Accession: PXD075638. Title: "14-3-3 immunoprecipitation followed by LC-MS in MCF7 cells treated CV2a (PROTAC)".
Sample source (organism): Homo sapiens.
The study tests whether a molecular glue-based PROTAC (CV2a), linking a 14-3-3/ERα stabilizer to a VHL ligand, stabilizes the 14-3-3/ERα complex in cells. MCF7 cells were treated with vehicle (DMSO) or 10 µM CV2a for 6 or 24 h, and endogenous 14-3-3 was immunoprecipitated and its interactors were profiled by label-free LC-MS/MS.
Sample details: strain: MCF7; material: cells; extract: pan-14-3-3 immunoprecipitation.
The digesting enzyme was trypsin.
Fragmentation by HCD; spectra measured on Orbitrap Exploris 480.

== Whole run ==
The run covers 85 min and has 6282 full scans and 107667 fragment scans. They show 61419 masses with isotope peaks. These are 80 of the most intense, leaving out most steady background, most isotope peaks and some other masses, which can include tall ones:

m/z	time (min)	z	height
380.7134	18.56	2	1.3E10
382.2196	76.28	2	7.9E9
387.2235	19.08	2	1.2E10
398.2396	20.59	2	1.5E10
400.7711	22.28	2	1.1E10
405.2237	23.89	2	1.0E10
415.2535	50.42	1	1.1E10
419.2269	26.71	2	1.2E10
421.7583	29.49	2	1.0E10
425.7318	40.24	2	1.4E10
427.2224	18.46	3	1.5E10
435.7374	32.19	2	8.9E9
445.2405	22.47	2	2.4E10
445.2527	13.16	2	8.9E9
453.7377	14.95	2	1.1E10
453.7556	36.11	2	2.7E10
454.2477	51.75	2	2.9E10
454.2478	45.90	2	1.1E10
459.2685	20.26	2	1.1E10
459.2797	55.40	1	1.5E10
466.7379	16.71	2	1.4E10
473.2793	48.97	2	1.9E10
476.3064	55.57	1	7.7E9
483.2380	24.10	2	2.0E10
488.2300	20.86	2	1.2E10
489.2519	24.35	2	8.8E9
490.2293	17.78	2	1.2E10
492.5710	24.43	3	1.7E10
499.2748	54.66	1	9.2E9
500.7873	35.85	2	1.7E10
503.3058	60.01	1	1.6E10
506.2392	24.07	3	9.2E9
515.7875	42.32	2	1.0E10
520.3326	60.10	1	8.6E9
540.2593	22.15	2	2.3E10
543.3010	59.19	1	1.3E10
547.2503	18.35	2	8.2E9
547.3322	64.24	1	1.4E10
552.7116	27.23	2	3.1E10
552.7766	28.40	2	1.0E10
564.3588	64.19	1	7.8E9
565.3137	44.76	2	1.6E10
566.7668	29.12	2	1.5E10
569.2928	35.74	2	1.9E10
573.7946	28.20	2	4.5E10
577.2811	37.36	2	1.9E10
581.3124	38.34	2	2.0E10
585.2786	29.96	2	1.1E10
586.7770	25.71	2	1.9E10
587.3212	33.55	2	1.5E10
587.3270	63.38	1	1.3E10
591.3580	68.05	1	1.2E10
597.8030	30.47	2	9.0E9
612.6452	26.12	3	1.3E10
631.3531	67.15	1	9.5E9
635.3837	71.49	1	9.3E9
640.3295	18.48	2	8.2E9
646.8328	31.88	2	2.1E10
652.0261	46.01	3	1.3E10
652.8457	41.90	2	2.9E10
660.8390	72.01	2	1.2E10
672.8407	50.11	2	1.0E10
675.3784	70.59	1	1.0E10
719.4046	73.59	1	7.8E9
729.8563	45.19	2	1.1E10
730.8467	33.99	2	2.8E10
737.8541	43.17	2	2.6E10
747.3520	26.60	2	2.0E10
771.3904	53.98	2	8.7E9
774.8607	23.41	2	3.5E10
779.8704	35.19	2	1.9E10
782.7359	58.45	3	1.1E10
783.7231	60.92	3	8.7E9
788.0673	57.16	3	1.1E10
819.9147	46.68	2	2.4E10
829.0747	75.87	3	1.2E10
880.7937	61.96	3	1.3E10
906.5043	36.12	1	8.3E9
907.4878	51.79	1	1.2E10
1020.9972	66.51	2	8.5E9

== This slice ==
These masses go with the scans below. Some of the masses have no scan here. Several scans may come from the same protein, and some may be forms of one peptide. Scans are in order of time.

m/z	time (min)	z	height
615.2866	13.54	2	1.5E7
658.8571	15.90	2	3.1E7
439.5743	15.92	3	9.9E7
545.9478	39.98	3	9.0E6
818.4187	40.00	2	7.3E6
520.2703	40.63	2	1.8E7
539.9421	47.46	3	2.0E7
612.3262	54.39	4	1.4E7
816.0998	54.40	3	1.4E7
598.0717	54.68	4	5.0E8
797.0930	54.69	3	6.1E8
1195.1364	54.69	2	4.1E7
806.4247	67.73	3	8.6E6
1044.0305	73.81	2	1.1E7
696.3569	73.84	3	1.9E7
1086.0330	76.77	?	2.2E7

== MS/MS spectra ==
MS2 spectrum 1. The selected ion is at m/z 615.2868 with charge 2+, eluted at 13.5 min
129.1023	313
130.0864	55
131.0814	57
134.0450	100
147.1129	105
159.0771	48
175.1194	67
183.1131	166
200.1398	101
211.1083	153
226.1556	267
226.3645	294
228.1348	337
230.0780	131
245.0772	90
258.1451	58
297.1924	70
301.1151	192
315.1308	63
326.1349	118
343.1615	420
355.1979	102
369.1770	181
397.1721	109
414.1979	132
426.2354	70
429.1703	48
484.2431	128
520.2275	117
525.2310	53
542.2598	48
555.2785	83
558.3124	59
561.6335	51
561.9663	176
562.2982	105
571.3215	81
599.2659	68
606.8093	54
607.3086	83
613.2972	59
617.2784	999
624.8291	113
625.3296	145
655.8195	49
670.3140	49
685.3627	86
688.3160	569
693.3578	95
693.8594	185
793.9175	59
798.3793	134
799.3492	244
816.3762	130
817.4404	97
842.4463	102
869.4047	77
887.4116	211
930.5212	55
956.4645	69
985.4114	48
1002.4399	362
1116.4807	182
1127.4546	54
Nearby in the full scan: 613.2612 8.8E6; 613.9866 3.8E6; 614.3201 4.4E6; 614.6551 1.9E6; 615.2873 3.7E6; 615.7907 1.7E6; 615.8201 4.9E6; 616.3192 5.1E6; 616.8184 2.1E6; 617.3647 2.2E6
Potential peptides:
#1 LNDAQAPKEED (99%)
Source protein: Immunoglobulin G-binding protein A (spa, P38507, Staphylococcus aureus), a common contaminant
Interpreted peaks:
y5 617.2784
y6 688.3160
b3 343.1615
y9 1002.4399
b2 228.1348
internal PK 226.1556
y7-NH3 799.3492
y8 887.4116
internal NDA 301.1151
y10 1116.4807
b2-NH3 211.1083
b4 414.1979
internal ND 230.0780
y7 816.3762
b9²⁺ 484.2431
b3-NH3 326.1349
y4 520.2275
b4-NH3 397.1721
internal PKE 355.1979
a2 200.1398
y1 134.0450
y2-H2O 245.0772
y8-H2O 869.4047
internal APKE 426.2354
internal APK 297.1924
y5-H2O 599.2659
internal DAQ 315.1308
b6 613.2972
internal KE 258.1451
b5-NH3 525.2310
y9-NH3 985.4114
internal NDAQ 429.1703
b5 542.2598

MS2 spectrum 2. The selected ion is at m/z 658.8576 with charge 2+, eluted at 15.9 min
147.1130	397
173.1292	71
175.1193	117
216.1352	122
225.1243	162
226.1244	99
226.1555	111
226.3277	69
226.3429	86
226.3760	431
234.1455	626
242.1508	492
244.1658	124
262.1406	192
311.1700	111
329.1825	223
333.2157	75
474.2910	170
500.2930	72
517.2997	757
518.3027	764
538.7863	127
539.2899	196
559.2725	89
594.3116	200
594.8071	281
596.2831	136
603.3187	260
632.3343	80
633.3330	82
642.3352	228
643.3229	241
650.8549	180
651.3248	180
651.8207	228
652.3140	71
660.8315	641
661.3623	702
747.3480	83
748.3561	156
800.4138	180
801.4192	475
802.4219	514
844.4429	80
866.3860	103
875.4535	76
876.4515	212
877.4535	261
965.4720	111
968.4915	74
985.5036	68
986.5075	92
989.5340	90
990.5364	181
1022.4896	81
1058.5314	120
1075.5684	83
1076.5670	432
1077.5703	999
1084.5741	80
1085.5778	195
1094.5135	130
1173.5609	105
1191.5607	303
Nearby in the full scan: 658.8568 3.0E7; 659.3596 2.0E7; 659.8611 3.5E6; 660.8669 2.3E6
Potential peptides:
#1 IQSLKDDPSVSK (99%)
Source protein: Immunoglobulin G-binding protein A (spa, P38507, Staphylococcus aureus), a common contaminant
Interpreted peaks:
y5 517.2997
y2 234.1455
b2 242.1508
y1 147.1130
b3 329.1825
b7 800.4138
b2-NH3 225.1243
y2-H2O 216.1352
y10-NH3 1058.5314
b3-H2O 311.1700
y7 747.3480
y10 1075.5684
y6 632.3343
y8 875.4535
y3 333.2157

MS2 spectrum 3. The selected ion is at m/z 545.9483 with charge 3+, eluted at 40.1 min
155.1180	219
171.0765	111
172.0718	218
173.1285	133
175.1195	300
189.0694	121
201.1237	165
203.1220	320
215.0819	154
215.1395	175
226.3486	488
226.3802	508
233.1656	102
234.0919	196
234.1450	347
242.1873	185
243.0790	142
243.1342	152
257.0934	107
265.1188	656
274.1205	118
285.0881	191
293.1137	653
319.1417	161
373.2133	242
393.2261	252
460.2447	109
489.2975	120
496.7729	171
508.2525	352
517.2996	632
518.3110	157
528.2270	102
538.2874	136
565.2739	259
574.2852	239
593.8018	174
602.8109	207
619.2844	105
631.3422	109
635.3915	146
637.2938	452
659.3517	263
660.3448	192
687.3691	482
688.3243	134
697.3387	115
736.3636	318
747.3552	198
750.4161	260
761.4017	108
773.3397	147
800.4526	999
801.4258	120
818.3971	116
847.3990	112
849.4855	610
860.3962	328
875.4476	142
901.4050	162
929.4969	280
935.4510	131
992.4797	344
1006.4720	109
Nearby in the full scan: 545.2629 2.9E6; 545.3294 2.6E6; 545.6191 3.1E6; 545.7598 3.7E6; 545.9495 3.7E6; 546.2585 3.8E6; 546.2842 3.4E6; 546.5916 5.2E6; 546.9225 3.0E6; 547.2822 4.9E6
Compared with scan 2, this peptide measures about 319.12 Da heavier. The peaks in common include that scan's y2, y5, y7 and y8.
Potential peptides:
#1 NGFIQ[Deamidated]SLKDDPSVSK (99%)
Source protein: Immunoglobulin G-binding protein A (spa, P38507, Staphylococcus aureus), a common contaminant
Interpreted peaks:
y5 517.2996
y2 234.1450
b14-H2O²⁺ 736.3636
y12²⁺ 659.3517
b2 172.0718
y11²⁺ 602.8109
y7 747.3552
y11-H2O²⁺ 593.8018
b3 319.1417
y8 875.4476
y10²⁺ 538.2874
y14²⁺ 761.4017

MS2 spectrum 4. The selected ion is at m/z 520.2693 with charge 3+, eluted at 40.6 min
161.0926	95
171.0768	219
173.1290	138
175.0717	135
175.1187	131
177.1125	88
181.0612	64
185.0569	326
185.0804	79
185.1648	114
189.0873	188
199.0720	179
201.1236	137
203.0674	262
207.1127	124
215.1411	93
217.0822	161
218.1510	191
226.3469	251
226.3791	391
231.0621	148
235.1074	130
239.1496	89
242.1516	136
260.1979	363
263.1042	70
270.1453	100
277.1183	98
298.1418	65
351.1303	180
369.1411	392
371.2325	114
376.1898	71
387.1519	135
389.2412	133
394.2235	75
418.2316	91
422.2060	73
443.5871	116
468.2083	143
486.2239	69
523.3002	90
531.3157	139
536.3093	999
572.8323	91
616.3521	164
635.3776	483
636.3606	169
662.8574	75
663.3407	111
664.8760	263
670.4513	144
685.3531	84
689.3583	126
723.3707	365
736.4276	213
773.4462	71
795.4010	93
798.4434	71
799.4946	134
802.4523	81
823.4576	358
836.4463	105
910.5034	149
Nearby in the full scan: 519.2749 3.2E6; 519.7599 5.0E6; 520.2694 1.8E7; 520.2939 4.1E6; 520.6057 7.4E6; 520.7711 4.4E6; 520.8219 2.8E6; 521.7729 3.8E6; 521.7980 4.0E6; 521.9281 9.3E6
Potential peptides:
#1 DDPSVSK[Carbamidomethyl]EILAEAK (70%)
Source protein: Immunoglobulin G-binding protein A (spa, P38507, Staphylococcus aureus), a common contaminant, if the peptide is right
Interpreted peaks:
y12²⁺ 664.8760
a2 203.0674
y2 218.1510
y11²⁺ 616.3521
b2 231.0621
y5 531.3157
y2-NH3 201.1236
y12³⁺ 443.5871
y4 418.2316
y10²⁺ 572.8323
y9²⁺ 523.3002
y7 773.4462

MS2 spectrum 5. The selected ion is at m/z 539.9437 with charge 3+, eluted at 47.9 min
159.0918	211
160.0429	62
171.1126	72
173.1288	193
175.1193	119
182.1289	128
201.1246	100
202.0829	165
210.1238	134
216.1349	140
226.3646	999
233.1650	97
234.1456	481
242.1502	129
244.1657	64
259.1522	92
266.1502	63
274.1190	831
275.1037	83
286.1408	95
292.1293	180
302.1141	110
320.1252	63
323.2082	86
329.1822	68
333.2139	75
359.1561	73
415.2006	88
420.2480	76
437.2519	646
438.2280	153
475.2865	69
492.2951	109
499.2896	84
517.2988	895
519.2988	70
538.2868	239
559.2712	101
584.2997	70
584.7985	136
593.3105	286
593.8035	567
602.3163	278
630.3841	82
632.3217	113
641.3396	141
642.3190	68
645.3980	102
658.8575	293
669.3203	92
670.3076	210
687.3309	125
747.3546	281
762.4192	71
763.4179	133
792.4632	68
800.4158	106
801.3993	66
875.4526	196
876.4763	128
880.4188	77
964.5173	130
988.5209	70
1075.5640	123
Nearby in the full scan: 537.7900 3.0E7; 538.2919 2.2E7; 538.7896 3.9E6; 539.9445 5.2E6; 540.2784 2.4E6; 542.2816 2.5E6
Potential peptides: no reliable match

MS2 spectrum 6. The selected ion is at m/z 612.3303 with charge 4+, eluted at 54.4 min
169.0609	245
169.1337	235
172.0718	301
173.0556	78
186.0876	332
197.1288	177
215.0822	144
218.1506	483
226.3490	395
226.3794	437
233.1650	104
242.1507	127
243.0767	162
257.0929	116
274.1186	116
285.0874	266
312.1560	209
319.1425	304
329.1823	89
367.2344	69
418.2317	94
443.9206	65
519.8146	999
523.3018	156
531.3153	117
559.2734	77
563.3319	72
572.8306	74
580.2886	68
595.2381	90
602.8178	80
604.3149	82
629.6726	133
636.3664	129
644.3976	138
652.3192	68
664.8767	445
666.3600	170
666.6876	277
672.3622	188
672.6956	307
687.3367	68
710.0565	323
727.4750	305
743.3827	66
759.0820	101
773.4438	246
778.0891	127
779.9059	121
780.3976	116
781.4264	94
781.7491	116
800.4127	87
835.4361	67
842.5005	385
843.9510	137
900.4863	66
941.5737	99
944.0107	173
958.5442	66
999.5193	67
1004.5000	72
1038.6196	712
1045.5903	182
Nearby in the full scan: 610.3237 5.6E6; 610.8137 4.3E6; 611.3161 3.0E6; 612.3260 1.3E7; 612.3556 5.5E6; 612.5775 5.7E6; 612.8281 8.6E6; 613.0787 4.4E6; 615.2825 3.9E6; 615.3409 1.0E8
Potential peptides:
#1 NGFIQSLKDDPSVSK[Carbamidomethyl]EILAEAK (75%)
Source protein: Immunoglobulin G-binding protein A (spa, P38507, Staphylococcus aureus), a common contaminant, if the peptide is right
Interpreted peaks:
y2 218.1506
y12²⁺ 664.8767
y19³⁺ 710.0565
y18³⁺ iso1 672.6956
b3 319.1425
b2 172.0718
y7 773.4438
y18³⁺ 672.3622
y9 1045.5903
y17²⁺ 944.0107
y9²⁺ 523.3018
y6 644.3976
y15²⁺ 843.9510
y17³⁺ 629.6726
y21³⁺ 778.0891
y14²⁺ 779.9059
y5 531.3153
y20³⁺ 759.0820
y4 418.2317
y3-H2O 329.1823
y10²⁺ 572.8306
y15-NH3²⁺ 835.4361
y18-NH3²⁺ 999.5193
y16²⁺ 900.4863
b7-NH3 743.3827

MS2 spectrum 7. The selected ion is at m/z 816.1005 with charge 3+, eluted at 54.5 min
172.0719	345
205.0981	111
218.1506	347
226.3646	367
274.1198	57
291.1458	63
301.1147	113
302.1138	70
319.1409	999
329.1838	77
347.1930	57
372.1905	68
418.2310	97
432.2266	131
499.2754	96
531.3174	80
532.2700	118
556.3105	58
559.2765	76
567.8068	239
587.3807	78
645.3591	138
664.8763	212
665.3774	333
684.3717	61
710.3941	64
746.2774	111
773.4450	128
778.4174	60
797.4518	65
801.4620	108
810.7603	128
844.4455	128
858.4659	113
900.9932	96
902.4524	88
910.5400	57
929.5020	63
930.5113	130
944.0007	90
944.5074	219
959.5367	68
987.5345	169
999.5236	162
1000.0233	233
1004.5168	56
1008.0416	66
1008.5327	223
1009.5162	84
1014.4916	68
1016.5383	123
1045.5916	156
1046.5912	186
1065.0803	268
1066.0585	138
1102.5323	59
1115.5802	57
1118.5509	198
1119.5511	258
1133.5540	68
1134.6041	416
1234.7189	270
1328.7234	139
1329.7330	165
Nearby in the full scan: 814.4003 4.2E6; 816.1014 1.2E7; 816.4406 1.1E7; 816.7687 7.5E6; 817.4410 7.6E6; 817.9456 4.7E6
Compared with scan 3, the neutral mass is about 810.46 Da heavier. Recurring here: that scan's b2 and b3. Shifted by that mass, divided by the ion's charge: scan 3's y11²⁺ to 1008.0416 (y18²⁺ here).
Potential peptides:
#1 NGFIQSLKDDPSVSK[Carbamidomethyl]EILAEAK (70%)
Source protein: Immunoglobulin G-binding protein A (spa, P38507, Staphylococcus aureus), a common contaminant, if the peptide is right
Interpreted peaks:
b3 319.1409
y2 218.1506
b2 172.0719
y12²⁺ iso1 665.3774
b10 iso1 1119.5511
y18-NH3²⁺ iso1 1000.0233
y12²⁺ 664.8763
b10 1118.5509
y9 iso1 1046.5912
y18-NH3²⁺ 999.5236
y9 1045.5916
b4 432.2266
y7 773.4450
y4 418.2310
y17²⁺ 944.0007
y5 531.3174
y3-H2O 329.1838
b3-NH3 302.1138
y18²⁺ 1008.0416
a3 291.1458
internal PSVSK[Carbamidomethyl] 556.3105
y3 347.1930

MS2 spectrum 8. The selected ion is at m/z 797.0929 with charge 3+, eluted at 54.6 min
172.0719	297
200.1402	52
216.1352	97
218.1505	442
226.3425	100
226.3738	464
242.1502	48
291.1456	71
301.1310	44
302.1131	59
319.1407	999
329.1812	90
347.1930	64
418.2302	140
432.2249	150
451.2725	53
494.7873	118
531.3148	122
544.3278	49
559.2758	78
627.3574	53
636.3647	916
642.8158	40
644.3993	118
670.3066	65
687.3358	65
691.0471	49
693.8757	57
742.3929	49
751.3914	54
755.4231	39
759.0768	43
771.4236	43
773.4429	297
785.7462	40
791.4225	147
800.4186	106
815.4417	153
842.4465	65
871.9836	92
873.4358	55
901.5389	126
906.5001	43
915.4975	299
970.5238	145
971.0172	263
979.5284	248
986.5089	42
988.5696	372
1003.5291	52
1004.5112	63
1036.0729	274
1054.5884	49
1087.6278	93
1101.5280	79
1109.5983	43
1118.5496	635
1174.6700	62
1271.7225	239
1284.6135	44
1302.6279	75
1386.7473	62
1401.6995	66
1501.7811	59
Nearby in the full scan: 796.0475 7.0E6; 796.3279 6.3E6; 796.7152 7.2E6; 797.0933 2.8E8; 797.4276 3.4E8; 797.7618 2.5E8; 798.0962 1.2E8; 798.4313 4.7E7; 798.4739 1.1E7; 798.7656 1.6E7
Compared with scan 3, the neutral mass is about 753.43 Da heavier. Shared peaks include scan 3's b2 and b3. Moved by the same mass, divided by the ion's charge: scan 3's y11²⁺ to 979.5284 (y18²⁺ here), y12²⁺ to 1036.0729 (y19²⁺ here).
Potential peptides:
#1 NGFIQSLKDDPSVSKEILAEAK (99%)
Source protein: Immunoglobulin G-binding protein A (spa, P38507, Staphylococcus aureus), a common contaminant
Interpreted peaks:
b3 319.1407
y12²⁺ 636.3647
b10 1118.5496
y2 218.1505
y9 988.5696
y17²⁺ 915.4975
b2 172.0719
y7 773.4429
y19²⁺ 1036.0729
y18-NH3²⁺ 971.0172
y18²⁺ 979.5284
y12 1271.7225
y15²⁺ 815.4417
b4 432.2249
p-NH3³⁺ 791.4225
y18-H2O²⁺ 970.5238
y4 418.2302
y8 901.5389
y5 531.3148
y6 644.3993
y9²⁺ 494.7873
internal SK 216.1352
y10 1087.6278
y16²⁺ 871.9836
y3-H2O 329.1812
b10-NH3 1101.5280
b12 1302.6279
a3 291.1456
b13 1401.6995
y3 347.1930
y11 1174.6700
y13 1386.7473
y14 1501.7811
b3-NH3 302.1131
y13²⁺ 693.8757
b16²⁺ 873.4358
y14²⁺ 751.3914
y12-H2O²⁺ 627.3574
y8²⁺ 451.2725
y2-H2O 200.1402
b9 1003.5291
b7-H2O 742.3929
y19³⁺ 691.0471
y10²⁺ 544.3278
internal IQ 242.1502
b3-H2O 301.1310
b12-H2O 1284.6135
y20²⁺ 1109.5983
y21³⁺ 759.0768
y17-H2O²⁺ 906.5001
b12-H2O²⁺ 642.8158

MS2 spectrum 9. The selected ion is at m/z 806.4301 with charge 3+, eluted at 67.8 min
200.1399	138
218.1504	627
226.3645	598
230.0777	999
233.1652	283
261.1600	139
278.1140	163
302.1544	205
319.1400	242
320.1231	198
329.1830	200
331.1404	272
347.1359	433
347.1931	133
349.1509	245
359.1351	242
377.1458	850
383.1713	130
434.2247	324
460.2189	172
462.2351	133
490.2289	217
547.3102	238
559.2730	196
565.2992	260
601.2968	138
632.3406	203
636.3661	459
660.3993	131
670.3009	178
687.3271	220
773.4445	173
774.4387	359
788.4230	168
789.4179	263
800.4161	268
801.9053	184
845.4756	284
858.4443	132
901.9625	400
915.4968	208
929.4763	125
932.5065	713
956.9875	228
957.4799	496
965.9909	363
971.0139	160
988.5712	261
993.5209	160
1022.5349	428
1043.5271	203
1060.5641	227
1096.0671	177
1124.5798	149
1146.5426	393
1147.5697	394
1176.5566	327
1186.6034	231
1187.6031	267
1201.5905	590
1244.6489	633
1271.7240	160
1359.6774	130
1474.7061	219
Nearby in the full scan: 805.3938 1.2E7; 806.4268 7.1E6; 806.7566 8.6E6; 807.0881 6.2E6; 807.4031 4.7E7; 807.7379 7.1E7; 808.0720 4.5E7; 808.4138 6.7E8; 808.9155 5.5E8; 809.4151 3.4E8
Potential peptides:
#1 [Formyl]-NGFIQSLKDDPSVSKEILAEAK (35%)
Source protein: Immunoglobulin G-binding protein A (spa, P38507, Staphylococcus aureus), a common contaminant, if the peptide is right
Interpreted peaks:
y2 218.1504
y12²⁺ 636.3661
b3 347.1359
b10 1146.5426
p-H2O³⁺ 800.4161
y9 988.5712
a3 319.1400
y17²⁺ 915.4968
y3-H2O 329.1830
y7 773.4445
b4 460.2189
y12 1271.7240
y18-NH3²⁺ 971.0139
y2-H2O 200.1399
y3 347.1931

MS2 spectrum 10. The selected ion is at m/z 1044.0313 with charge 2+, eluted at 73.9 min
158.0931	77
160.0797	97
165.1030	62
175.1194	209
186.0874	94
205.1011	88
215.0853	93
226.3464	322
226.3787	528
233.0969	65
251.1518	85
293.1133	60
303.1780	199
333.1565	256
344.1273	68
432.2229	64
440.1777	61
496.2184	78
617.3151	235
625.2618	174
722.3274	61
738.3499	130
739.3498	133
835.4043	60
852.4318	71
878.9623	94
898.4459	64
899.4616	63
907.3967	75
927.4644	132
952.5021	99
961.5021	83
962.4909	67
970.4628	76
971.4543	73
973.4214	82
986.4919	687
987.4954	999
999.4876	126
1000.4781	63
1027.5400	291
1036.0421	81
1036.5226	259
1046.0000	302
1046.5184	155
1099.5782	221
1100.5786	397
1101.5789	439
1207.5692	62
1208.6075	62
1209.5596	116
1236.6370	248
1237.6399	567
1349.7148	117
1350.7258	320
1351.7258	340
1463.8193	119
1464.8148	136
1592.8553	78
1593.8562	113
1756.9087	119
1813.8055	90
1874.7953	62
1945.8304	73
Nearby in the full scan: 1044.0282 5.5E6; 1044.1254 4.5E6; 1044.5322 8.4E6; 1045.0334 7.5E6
Potential peptides:
#1 NAFYEILHLPNLTEEQR (99%)
Source protein: Immunoglobulin G-binding protein A (spa, P38507, Staphylococcus aureus), a common contaminant
Interpreted peaks:
y8 986.4919
b9 1101.5789
b3 333.1565
y10 1236.6370
y9 1099.5782
y1 175.1194
y2 303.1780
b5 625.2618
b6 738.3499
y11 1349.7148
b2 186.0874
b4 496.2184
a2 158.0931
b8-NH3 971.4543
y3 432.2229

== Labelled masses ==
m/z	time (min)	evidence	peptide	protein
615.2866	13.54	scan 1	LNDAQAPKEED	spa of Staphylococcus aureus, a contaminant
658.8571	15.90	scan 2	IQSLKDDPSVSK	spa of Staphylococcus aureus, a contaminant
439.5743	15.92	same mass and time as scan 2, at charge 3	IQSLKDDPSVSK	spa of Staphylococcus aureus, a contaminant
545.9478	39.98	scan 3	NGFIQ[Deamidated]SLKDDPSVSK	spa of Staphylococcus aureus, a contaminant
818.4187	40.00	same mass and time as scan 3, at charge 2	NGFIQ[Deamidated]SLKDDPSVSK	spa of Staphylococcus aureus, a contaminant
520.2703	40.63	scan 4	DDPSVSK[Carbamidomethyl]EILAEAK (uncertain)	spa of Staphylococcus aureus, a contaminant, if the peptide is right
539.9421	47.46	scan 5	unknown	-
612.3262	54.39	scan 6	NGFIQSLKDDPSVSK[Carbamidomethyl]EILAEAK (uncertain)	spa of Staphylococcus aureus, a contaminant, if the peptide is right
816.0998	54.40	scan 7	NGFIQSLKDDPSVSK[Carbamidomethyl]EILAEAK (uncertain)	spa of Staphylococcus aureus, a contaminant, if the peptide is right
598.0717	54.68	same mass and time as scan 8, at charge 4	NGFIQSLKDDPSVSKEILAEAK	spa of Staphylococcus aureus, a contaminant
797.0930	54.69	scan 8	NGFIQSLKDDPSVSKEILAEAK	spa of Staphylococcus aureus, a contaminant
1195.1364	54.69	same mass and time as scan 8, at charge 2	NGFIQSLKDDPSVSKEILAEAK	spa of Staphylococcus aureus, a contaminant
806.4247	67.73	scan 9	[Formyl]-NGFIQSLKDDPSVSKEILAEAK (only a guess)	spa of Staphylococcus aureus, a contaminant, if the peptide is right
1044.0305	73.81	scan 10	NAFYEILHLPNLTEEQR	spa of Staphylococcus aureus, a contaminant
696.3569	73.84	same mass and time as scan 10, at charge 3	NAFYEILHLPNLTEEQR	spa of Staphylococcus aureus, a contaminant
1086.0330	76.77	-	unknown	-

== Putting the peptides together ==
- Scans 1, 2, 3, 8 and 10: 5 peptides of Immunoglobulin G-binding protein A (spa, P38507, Staphylococcus aureus), a common contaminant. These scans cover residues 280-318 and 320-330 of its 508 residues. Scans 4, 6, 7 and 9 may belong here too.